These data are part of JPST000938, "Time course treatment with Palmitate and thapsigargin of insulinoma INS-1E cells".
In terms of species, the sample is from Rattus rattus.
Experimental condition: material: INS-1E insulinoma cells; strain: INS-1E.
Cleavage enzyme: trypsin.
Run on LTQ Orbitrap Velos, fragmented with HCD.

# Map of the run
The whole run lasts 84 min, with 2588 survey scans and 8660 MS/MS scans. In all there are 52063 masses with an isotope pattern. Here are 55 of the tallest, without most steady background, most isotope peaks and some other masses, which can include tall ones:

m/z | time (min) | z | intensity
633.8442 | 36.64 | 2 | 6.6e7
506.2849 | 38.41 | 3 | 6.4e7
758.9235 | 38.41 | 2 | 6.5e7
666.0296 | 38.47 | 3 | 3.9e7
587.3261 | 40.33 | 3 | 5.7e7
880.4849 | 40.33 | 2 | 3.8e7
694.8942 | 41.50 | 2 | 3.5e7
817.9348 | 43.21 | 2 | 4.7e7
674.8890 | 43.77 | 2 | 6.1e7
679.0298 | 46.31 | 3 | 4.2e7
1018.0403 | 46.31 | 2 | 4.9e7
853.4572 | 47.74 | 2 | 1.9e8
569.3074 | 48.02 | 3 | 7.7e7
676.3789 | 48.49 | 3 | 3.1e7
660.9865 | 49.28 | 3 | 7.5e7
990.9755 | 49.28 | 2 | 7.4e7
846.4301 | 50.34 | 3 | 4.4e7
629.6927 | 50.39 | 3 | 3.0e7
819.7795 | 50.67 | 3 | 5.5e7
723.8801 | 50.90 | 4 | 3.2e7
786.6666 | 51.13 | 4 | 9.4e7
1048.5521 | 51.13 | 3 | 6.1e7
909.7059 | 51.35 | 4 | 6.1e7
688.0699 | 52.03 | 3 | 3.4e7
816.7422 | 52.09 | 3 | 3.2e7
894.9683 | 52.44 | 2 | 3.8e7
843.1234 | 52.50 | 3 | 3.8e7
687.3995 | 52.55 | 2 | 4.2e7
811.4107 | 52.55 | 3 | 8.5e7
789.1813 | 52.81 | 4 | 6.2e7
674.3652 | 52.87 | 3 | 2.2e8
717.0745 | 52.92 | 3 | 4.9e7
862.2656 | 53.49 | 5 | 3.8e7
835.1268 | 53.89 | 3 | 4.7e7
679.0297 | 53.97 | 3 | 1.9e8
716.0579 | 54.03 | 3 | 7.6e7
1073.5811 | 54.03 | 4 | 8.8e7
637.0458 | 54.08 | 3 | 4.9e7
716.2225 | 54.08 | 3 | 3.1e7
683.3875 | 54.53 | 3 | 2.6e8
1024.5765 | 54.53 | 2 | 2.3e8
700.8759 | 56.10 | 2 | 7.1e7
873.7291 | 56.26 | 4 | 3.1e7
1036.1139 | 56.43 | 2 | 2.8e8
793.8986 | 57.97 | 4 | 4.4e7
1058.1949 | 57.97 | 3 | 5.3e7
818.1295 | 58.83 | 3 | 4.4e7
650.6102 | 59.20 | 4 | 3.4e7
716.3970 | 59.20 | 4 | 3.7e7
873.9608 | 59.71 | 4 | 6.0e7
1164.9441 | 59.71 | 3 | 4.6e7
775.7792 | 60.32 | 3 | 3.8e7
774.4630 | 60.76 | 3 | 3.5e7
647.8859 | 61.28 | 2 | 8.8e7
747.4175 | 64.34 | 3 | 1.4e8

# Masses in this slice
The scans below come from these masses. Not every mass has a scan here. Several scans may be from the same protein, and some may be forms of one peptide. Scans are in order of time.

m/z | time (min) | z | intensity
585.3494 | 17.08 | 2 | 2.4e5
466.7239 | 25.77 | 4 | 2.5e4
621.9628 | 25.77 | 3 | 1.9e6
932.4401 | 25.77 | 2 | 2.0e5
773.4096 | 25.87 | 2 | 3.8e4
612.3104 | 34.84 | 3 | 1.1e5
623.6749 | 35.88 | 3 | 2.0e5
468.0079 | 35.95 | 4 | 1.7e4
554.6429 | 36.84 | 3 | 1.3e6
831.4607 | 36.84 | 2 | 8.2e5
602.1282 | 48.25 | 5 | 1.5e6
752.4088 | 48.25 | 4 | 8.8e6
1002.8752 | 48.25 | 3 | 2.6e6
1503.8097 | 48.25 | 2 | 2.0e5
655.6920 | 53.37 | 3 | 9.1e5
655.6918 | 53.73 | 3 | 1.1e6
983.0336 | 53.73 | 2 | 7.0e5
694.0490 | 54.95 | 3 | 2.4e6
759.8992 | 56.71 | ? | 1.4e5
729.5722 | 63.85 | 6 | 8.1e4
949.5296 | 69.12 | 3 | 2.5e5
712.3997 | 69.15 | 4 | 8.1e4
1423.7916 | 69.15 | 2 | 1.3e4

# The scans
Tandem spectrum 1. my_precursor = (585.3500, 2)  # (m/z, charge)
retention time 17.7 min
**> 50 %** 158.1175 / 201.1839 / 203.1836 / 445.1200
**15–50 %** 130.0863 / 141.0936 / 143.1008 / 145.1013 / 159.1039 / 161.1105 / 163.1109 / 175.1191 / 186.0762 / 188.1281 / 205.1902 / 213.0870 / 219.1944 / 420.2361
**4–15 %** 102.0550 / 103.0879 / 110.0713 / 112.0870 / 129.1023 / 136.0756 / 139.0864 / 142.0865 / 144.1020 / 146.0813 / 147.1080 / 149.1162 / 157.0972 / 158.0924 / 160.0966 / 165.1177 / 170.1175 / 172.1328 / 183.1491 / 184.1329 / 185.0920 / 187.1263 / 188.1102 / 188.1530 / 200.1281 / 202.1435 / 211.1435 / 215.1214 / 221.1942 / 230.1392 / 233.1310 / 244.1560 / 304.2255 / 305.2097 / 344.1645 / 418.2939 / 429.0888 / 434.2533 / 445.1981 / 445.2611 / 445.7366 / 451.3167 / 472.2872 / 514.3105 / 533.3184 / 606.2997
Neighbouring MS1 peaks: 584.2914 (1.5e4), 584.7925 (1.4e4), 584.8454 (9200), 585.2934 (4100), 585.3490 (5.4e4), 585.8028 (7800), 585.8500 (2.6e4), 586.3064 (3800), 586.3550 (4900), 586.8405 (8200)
Best match: unassigned

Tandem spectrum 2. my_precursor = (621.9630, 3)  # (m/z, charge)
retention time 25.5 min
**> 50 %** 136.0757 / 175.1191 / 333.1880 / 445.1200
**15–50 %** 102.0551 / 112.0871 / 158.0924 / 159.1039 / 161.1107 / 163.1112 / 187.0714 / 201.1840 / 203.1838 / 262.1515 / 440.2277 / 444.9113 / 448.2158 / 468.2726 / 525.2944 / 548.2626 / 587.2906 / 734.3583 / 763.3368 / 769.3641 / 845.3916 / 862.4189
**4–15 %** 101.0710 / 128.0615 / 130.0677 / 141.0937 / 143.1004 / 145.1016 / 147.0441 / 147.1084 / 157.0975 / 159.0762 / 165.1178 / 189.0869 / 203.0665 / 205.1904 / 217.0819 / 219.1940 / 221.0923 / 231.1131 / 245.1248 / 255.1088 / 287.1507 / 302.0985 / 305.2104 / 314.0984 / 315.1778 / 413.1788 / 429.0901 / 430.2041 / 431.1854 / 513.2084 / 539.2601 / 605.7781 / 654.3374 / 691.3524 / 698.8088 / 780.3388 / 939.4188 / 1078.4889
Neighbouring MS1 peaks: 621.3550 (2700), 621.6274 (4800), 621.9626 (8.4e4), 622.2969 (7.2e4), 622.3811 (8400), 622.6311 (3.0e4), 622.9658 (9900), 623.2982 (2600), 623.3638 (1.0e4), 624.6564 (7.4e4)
Best match: (+304.21)-YGEDSEQFRDASR (99%)
Source protein: Renin receptor (Atp6ap2, Q6AXS4, Rattus norvegicus)
Fragment annotation: 101.0710 imm. Q, 102.0551 imm. E, 112.0871 imm. R-NH3, 136.0757 imm. Y, 158.0924 y1-NH3, 159.0762 internal AS, 175.1191 y1, 187.0714 internal GE, 189.0869 internal SE-CO, 203.0665 internal DS, 217.0819 internal SE, 245.1248 y2-NH3, 262.1515 y2, 302.0985 internal GED, 305.2104 intact tag, 315.1778 y3-H2O, 333.1880 y3, 430.2041 y4-H2O, 431.1854 y4-NH3, 440.2277 y7^2+, 448.2158 y4, 468.2726 b1, 525.2944 b2, 539.2601 y9-H2O^2+, 548.2626 y9^2+, 587.2906 y5-NH3, 605.7781 y10^2+, 654.3374 b3, 698.8088 y12^2+, 734.3583 y6-NH3, 769.3641 b4, 845.3916 b12^2+, 862.4189 y7-NH3, 1078.4889 y9-NH3

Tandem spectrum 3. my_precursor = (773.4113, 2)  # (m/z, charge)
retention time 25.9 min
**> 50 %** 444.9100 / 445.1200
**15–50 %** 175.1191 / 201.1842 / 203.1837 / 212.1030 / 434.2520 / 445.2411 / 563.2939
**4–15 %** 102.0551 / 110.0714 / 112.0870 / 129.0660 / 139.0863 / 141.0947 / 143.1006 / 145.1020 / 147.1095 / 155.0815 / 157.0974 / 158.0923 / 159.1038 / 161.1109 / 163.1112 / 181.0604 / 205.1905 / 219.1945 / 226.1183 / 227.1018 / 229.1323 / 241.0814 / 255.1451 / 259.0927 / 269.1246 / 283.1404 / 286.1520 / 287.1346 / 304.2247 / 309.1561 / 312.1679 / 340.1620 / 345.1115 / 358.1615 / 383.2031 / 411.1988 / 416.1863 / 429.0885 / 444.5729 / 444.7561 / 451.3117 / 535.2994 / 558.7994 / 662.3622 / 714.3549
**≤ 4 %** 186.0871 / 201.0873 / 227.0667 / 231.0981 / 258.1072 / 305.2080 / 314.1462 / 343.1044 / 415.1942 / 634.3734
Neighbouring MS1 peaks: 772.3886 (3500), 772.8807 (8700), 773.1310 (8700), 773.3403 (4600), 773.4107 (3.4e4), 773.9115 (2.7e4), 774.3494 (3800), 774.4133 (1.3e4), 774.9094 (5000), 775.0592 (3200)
Best match: (+304.21)-EEVVAPGGAGAER (99%)
Source protein: Family with sequence similarity 83, member H (Fam83h, A0A0G2K8J4, Rattus norvegicus)
Fragment annotation: 102.0551 imm. E, 112.0870 imm. R-NH3, 158.0923 y1-NH3, 175.1191 y1, 286.1520 y2-H2O, 287.1346 y2-NH3, 305.2080 intact tag, 309.1561 y7^2+, 358.1615 y3-NH3, 415.1942 y4-NH3, 434.2520 b1, 535.2994 a2, 563.2939 b2, 634.3734 a3, 662.3622 b3, 714.3549 y8

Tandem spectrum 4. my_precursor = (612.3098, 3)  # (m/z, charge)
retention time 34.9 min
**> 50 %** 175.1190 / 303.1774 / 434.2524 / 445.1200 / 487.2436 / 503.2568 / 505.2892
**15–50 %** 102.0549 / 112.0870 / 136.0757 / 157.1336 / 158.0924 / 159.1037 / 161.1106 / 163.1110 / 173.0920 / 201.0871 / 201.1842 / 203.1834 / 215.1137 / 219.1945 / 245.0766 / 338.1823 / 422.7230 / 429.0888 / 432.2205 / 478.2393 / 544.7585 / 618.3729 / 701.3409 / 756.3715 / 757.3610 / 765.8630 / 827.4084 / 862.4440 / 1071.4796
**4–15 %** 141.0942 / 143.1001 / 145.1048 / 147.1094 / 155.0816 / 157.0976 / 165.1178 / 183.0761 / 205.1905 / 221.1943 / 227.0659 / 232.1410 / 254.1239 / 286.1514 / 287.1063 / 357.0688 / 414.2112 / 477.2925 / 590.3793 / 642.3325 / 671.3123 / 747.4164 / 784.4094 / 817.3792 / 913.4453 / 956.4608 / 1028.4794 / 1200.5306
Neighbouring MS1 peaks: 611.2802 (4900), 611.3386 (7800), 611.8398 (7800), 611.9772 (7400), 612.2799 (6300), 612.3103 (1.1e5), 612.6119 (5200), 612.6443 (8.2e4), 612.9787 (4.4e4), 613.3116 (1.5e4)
Best match: (+304.21)-EALEDEANRAEAGR (99%)
Source protein: Melanoma-associated antigen E1 (Magee1, A1A5P9, Rattus norvegicus)
Fragment annotation: 102.0549 imm. E, 112.0870 imm. R-NH3, 158.0924 y1-NH3, 173.0920 internal EA-CO, 175.1190 y1, 183.0761 internal EA-H2O, 201.0871 internal EA, 215.1137 y2-NH3, 227.0659 internal ED-H2O, 232.1410 y2, 245.0766 internal ED, 286.1514 y3-NH3, 303.1774 y3, 414.2112 y4-H2O, 422.7230 y8^2+, 432.2205 y4, 434.2524 b1, 477.2925 a2, 478.2393 y9-H2O^2+, 487.2436 y9^2+, 503.2568 y5, 505.2892 b2, 544.7585 y10^2+, 590.3793 a3, 618.3729 b3, 642.3325 y6-NH3, 701.3409 y13^2+, 747.4164 b4, 756.3715 y7-NH3, 827.4084 y8-NH3, 862.4440 b5, 956.4608 y9-NH3, 1071.4796 y10-NH3, 1200.5306 y11-NH3

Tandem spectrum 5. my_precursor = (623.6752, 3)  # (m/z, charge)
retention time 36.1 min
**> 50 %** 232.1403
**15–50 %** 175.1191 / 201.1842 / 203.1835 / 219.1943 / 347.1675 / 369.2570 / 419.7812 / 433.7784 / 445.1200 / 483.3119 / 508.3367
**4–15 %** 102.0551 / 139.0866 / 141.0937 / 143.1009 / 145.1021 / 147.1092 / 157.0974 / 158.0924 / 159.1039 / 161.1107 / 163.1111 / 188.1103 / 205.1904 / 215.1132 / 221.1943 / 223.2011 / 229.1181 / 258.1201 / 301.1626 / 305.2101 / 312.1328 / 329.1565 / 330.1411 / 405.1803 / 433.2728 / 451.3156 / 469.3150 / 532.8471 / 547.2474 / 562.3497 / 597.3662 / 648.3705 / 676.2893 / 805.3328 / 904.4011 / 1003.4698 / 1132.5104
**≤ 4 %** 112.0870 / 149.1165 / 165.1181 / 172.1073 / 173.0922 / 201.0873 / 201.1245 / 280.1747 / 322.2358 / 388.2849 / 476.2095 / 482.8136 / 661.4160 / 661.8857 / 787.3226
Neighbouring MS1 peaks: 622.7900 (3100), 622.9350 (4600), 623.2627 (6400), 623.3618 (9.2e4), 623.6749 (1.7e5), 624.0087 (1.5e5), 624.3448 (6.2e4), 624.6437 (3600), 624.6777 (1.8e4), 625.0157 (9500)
Best match: (+304.21)-K(+304.21)EVVEEAEN(+0.98)GR (99%)
Source protein: Prothymosin alpha (Ptma, P06302, Rattus norvegicus)
Fragment annotation: 102.0551 imm. E, 112.0870 imm. R-NH3, 158.0924 y1-NH3, 173.0922 internal EA-CO, 175.1191 y1, 201.0873 internal EA, 201.1245 internal EV-CO, 215.1132 y2-NH3, 229.1181 internal EV, 232.1403 y2, 305.2101 intact tag, 329.1565 y3-H2O, 330.1411 y3-NH3, 347.1675 y3, 369.2570 b1^2+, 433.7784 b2^2+, 476.2095 y4, 483.3119 b3^2+, 532.8471 b4^2+, 547.2474 y5, 597.3662 b5^2+, 661.8857 b6^2+, 676.2893 y6, 787.3226 y7-H2O, 805.3328 y7, 904.4011 y8, 1003.4698 y9, 1132.5104 y10

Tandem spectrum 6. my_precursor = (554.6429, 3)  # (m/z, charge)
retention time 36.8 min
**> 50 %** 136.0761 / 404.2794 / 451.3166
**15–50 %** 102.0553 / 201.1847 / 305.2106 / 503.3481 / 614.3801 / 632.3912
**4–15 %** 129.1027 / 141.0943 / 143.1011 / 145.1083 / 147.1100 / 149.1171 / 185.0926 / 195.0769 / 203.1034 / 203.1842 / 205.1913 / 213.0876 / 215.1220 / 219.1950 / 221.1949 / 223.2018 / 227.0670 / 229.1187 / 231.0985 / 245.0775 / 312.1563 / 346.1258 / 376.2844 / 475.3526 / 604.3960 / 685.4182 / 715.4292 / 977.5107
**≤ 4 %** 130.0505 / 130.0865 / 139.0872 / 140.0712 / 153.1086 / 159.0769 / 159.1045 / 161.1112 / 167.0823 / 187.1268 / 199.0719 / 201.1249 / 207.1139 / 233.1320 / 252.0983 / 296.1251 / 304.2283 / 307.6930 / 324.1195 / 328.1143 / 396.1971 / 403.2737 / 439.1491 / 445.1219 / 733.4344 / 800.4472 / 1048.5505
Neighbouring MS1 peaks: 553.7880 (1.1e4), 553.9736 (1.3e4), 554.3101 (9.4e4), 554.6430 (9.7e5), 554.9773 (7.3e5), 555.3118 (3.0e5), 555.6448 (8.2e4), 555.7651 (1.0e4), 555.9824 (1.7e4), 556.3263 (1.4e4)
Best match: (+304.21)-VVETEDAYK(+304.21) (99%)
Source protein: Ras-related protein Rab-35 (Rab35, Q5U316, Rattus norvegicus)
Fragment annotation: 102.0553 imm. E, 136.0761 imm. Y, 201.1249 internal VE-CO, 203.1034 internal ET-CO, 213.0876 internal ET-H2O, 227.0670 internal ED-H2O, 229.1187 internal VE, 231.0985 internal ET, 245.0775 internal ED, 305.2106 intact tag, 307.6930 y2^2+, 328.1143 internal TED-H2O, 346.1258 internal TED, 376.2844 a1, 404.2794 b1, 451.3166 y1, 475.3526 a2, 503.3481 b2, 604.3960 a3, 614.3801 y2, 632.3912 b3, 685.4182 y3, 715.4292 b4-H2O, 733.4344 b4, 800.4472 y4, 977.5107 b6, 1048.5505 b7

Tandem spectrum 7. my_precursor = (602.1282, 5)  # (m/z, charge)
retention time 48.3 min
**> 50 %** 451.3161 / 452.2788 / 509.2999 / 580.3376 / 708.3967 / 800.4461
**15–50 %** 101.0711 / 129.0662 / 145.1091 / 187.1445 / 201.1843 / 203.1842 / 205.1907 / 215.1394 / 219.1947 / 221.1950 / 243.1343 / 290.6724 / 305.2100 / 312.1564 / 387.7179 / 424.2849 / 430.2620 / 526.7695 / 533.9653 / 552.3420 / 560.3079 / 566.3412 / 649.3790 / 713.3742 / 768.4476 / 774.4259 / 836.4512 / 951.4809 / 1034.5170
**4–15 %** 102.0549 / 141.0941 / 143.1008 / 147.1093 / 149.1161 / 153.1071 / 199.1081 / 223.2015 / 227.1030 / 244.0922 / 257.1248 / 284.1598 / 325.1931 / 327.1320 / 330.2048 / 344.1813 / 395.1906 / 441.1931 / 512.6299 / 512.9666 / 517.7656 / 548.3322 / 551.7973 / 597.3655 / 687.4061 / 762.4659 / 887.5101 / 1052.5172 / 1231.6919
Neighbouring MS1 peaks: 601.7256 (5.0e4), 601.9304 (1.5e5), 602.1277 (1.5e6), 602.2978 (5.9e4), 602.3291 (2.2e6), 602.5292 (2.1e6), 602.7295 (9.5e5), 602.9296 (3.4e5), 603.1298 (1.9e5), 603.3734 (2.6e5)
Best match: (+304.21)-FGAQQDTIEIPEK(+304.21)DLM(+15.99)DK(+304.21) (99%)
Source protein: DNA replication licensing factor MCM2 (Mcm2, D3ZP96, Rattus norvegicus)
Fragment annotation: 101.0711 imm. Q, 102.0549 imm. E, 129.0662 internal GA, 187.1445 internal TI-CO, 199.1081 internal PE-CO, 215.1394 internal TI, 227.1030 internal PE, 243.1343 internal IE, 244.0922 internal QD, 257.1248 internal QQ, 305.2100 intact tag, 344.1813 internal TIE, 424.2849 a1, 451.3161 y1, 452.2788 b1, 509.2999 b2, 533.9653 y8^3+, 548.3322 y2-H2O, 552.3420 a3, 566.3412 y2, 580.3376 b3, 649.3790 y3-CH4SO, 687.4061 y6^2+, 708.3967 b4, 713.3742 y3, 762.4659 y4-CH4SO, 768.4476 y8-CH4SO^2+, 774.4259 internal PEK(+304.21)D, 800.4461 y8^2+, 836.4512 b5, 887.5101 internal PEK(+304.21)DL, 951.4809 b6, 1034.5170 b7-H2O, 1052.5172 b7

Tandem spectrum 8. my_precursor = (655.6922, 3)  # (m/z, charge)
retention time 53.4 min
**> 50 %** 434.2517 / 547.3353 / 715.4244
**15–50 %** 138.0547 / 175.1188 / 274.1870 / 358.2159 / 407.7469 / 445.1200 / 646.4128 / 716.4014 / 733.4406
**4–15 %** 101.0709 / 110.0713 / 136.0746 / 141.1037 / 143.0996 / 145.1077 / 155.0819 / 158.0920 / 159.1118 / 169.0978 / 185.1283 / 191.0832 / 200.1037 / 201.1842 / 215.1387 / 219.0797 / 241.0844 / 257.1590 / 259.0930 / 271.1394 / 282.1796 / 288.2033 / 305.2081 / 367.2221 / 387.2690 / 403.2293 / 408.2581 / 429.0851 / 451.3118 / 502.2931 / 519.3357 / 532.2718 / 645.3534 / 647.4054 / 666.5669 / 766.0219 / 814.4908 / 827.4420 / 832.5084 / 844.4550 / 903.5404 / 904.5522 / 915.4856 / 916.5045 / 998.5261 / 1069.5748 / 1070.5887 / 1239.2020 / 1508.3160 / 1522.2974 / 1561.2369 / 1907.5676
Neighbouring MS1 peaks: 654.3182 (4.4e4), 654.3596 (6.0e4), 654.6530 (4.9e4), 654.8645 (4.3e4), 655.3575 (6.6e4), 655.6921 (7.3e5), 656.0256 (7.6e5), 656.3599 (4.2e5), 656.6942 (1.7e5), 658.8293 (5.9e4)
Best match: (+304.21)-EIVSVAM(+15.99)AQALEEVR (99%)
Source protein: Golgin subfamily A member 1 (Golga1, A6JEW1, Rattus norvegicus)
Fragment annotation: 101.0709 imm. Q, 158.0920 y1-NH3, 175.1188 y1, 185.1283 internal AL, 191.0832 internal AM(+15.99)-CO, 200.1037 internal AQ, 219.0797 internal AM(+15.99), 241.0844 internal EE-H2O, 257.1590 y2-NH3, 259.0930 internal EE, 271.1394 internal AQA, 274.1870 y2, 305.2081 intact tag, 403.2293 y3, 434.2517 b1, 519.3357 a2, 532.2718 y4, 547.3353 b2, 645.3534 y5, 646.4128 b3, 647.4054 b3 isotope, 715.4244 b4-H2O, 716.4014 y6, 733.4406 b4, 814.4908 b5-H2O, 832.5084 b5, 844.4550 y7, 903.5404 b6, 904.5522 b6 isotope, 915.4856 y8, 916.5045 y8 isotope, 998.5261 y9-CH4SO, 1069.5748 y10-CH4SO, 1070.5887 y10-CH4SO isotope

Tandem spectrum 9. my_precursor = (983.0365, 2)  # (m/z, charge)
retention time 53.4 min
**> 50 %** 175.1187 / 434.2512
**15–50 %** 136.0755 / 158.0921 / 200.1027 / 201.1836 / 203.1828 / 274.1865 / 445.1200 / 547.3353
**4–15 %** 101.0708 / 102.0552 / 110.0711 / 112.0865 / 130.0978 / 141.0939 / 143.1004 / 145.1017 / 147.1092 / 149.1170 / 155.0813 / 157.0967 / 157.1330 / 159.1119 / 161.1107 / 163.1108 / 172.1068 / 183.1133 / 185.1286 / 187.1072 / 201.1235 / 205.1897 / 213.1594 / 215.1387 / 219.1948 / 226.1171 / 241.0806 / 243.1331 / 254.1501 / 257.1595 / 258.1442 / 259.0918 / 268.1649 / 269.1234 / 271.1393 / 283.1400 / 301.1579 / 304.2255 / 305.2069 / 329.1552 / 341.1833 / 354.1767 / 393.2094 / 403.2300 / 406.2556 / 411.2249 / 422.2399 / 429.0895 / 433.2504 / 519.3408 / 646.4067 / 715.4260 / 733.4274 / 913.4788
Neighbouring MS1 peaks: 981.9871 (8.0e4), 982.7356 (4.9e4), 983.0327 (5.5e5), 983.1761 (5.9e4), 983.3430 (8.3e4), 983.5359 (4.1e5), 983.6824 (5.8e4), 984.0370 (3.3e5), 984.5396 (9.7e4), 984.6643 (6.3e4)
Same neutral mass as scan 8, in a different charge state and at about the same time. The peaks in common include that scan's b1, b2, b3, b4, y1, y2 and y3.
Best match: (+304.21)-EIVSVAM(+15.99)AQALEEVR (99%)
Source protein: Golgin subfamily A member 1 (Golga1, A6JEW1, Rattus norvegicus)
Fragment annotation: 101.0708 imm. Q, 102.0552 imm. E, 112.0865 imm. R-NH3, 158.0921 y1-NH3, 175.1187 y1, 257.1595 y2-NH3, 258.1442 internal SVA, 271.1393 internal AQA, 274.1865 y2, 305.2069 intact tag, 403.2300 y3, 406.2556 a1, 434.2512 b1, 519.3408 a2, 547.3353 b2, 646.4067 b3, 715.4260 b4-H2O, 733.4274 b4

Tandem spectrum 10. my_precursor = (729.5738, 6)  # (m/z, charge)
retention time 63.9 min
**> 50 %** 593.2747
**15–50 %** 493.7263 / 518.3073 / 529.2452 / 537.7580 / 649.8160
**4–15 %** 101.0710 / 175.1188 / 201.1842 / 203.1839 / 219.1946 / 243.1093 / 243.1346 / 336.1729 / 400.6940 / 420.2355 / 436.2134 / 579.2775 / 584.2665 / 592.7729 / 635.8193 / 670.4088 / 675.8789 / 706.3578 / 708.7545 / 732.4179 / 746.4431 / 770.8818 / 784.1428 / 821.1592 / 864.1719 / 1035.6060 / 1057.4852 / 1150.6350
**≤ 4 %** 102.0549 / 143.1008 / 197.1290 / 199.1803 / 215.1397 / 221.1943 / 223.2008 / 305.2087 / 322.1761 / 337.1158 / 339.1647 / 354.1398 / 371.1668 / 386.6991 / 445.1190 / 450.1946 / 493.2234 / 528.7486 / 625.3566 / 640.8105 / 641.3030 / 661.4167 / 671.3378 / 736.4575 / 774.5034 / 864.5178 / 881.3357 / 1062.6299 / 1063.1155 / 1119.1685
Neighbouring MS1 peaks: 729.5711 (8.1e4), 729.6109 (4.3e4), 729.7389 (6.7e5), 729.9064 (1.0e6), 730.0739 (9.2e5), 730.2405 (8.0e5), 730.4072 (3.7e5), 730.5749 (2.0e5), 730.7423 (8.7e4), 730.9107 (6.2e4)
Best match: (+304.21)-NGGHEADAQILELNQQLLDLK(+304.21)LTVDGLEK(+304.21)ER (90%)
Source protein: Microtubule-associated protein RP/EB family member 3 (Mapre3, Q5XIT1, Rattus norvegicus)
Fragment annotation: 101.0710 imm. Q, 102.0549 imm. E, 175.1188 y1, 305.2087 intact tag, 371.1668 internal NQQ, 518.3073 y6^2+, 528.7486 b8^2+, 584.2665 b9-NH3^2+, 592.7729 b9^2+, 625.3566 y8^2+, 640.8105 b10-NH3^2+, 641.3030 b10-NH3^2+ isotope, 661.4167 internal DLK(+304.21), 670.4088 y12^3+, 675.8789 y9^2+, 708.7545 y13^3+, 732.4179 y10^2+, 736.4575 y3, 746.4431 y14^3+, 774.5034 internal LDLK(+304.21), 784.1428 y15^3+, 1035.6060 y6, 1062.6299 y13^2+, 1063.1155 y13^2+ isotope, 1119.1685 y14^2+, 1150.6350 y7

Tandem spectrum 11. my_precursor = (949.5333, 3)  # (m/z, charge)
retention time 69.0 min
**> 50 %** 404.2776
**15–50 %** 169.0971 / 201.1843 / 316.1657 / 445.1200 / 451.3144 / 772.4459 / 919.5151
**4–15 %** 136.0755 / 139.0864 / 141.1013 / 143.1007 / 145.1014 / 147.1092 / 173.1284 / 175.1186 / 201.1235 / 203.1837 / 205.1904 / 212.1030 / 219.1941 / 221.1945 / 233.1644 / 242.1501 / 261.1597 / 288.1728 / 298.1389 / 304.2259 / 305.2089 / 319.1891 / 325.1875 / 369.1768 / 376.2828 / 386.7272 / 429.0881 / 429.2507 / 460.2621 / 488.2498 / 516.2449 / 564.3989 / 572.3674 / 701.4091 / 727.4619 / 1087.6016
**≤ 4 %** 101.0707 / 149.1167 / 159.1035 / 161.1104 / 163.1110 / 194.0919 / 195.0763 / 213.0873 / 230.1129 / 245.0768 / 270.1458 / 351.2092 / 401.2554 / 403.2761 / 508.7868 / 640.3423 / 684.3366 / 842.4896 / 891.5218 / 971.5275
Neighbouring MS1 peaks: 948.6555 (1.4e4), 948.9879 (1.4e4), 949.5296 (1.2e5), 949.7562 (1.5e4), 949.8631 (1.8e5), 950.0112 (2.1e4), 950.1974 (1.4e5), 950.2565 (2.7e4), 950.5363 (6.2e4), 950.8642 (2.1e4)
Best match: (+304.21)-VPAEAFPAFLQTVSLEDYLK(+304.21) (99%)
Source protein: NADH dehydrogenase (ubiquinone) complex I, assembly factor 6 (Ndufaf6, D3ZN43, Rattus norvegicus)
Fragment annotation: 101.0707 imm. Q, 136.0755 imm. Y, 141.1013 internal PA-CO, 169.0971 internal PA, 173.1284 internal TV-CO, 201.1235 internal TV, 212.1030 internal QT-H2O, 230.1129 internal QT, 233.1644 internal FL-CO, 242.1501 internal LQ, 245.0768 internal ED, 261.1597 internal FL, 298.1389 internal PAE, 305.2089 intact tag, 316.1657 internal AFP, 369.1768 internal PAEA, 376.2828 a1, 404.2776 b1, 429.2507 internal PAFL, 451.3144 y1, 516.2449 internal PAEAF, 564.3989 y2, 572.3674 b3, 701.4091 b4, 727.4619 y3, 772.4459 b5, 842.4896 y4, 891.5218 a6, 919.5151 b6, 971.5275 y5, 1087.6016 b8

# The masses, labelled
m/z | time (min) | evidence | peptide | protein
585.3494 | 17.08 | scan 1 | not assigned | -
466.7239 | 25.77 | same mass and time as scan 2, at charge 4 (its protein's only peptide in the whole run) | (+304.21)-YGEDSEQFRDASR | Atp6ap2 (rests on one peptide)
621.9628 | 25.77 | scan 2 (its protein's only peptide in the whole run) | (+304.21)-YGEDSEQFRDASR | Atp6ap2 (rests on one peptide)
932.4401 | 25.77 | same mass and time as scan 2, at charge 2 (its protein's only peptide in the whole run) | (+304.21)-YGEDSEQFRDASR | Atp6ap2 (rests on one peptide)
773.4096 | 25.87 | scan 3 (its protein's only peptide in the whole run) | (+304.21)-EEVVAPGGAGAER | Fam83h (rests on one peptide)
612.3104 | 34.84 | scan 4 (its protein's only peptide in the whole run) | (+304.21)-EALEDEANRAEAGR | Magee1 (rests on one peptide)
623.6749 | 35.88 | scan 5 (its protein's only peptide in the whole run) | (+304.21)-K(+304.21)EVVEEAEN(+0.98)GR | Ptma (rests on one peptide)
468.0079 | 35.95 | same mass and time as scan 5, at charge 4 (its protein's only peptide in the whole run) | (+304.21)-K(+304.21)EVVEEAEN(+0.98)GR | Ptma (rests on one peptide)
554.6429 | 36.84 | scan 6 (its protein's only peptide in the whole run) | (+304.21)-VVETEDAYK(+304.21) | Rab35 (rests on one peptide)
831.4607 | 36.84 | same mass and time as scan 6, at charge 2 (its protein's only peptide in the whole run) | (+304.21)-VVETEDAYK(+304.21) | Rab35 (rests on one peptide)
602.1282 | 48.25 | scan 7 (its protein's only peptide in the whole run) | (+304.21)-FGAQQDTIEIPEK(+304.21)DLM(+15.99)DK(+304.21) | Mcm2 (rests on one peptide)
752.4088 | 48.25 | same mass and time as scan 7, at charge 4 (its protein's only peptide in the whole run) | (+304.21)-FGAQQDTIEIPEK(+304.21)DLM(+15.99)DK(+304.21) | Mcm2 (rests on one peptide)
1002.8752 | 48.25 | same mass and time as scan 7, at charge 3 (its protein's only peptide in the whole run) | (+304.21)-FGAQQDTIEIPEK(+304.21)DLM(+15.99)DK(+304.21) | Mcm2 (rests on one peptide)
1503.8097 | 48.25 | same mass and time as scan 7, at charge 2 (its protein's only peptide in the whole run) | (+304.21)-FGAQQDTIEIPEK(+304.21)DLM(+15.99)DK(+304.21) | Mcm2 (rests on one peptide)
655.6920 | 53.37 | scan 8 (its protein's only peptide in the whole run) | (+304.21)-EIVSVAM(+15.99)AQALEEVR | Golga1 (rests on one peptide)
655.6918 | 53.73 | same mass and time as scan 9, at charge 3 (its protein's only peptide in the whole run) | (+304.21)-EIVSVAM(+15.99)AQALEEVR | Golga1 (rests on one peptide)
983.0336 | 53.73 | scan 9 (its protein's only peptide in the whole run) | (+304.21)-EIVSVAM(+15.99)AQALEEVR | Golga1 (rests on one peptide)
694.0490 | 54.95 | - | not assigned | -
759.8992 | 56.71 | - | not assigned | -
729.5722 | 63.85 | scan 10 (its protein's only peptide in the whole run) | (+304.21)-NGGHEADAQILELNQQLLDLK(+304.21)LTVDGLEK(+304.21)ER | Mapre3 (rests on one peptide)
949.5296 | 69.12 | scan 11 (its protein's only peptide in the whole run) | (+304.21)-VPAEAFPAFLQTVSLEDYLK(+304.21) | Ndufaf6 (rests on one peptide)
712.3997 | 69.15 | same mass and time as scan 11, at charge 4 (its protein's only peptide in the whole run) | (+304.21)-VPAEAFPAFLQTVSLEDYLK(+304.21) | Ndufaf6 (rests on one peptide)
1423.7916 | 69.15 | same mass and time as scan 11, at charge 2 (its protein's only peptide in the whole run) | (+304.21)-VPAEAFPAFLQTVSLEDYLK(+304.21) | Ndufaf6 (rests on one peptide)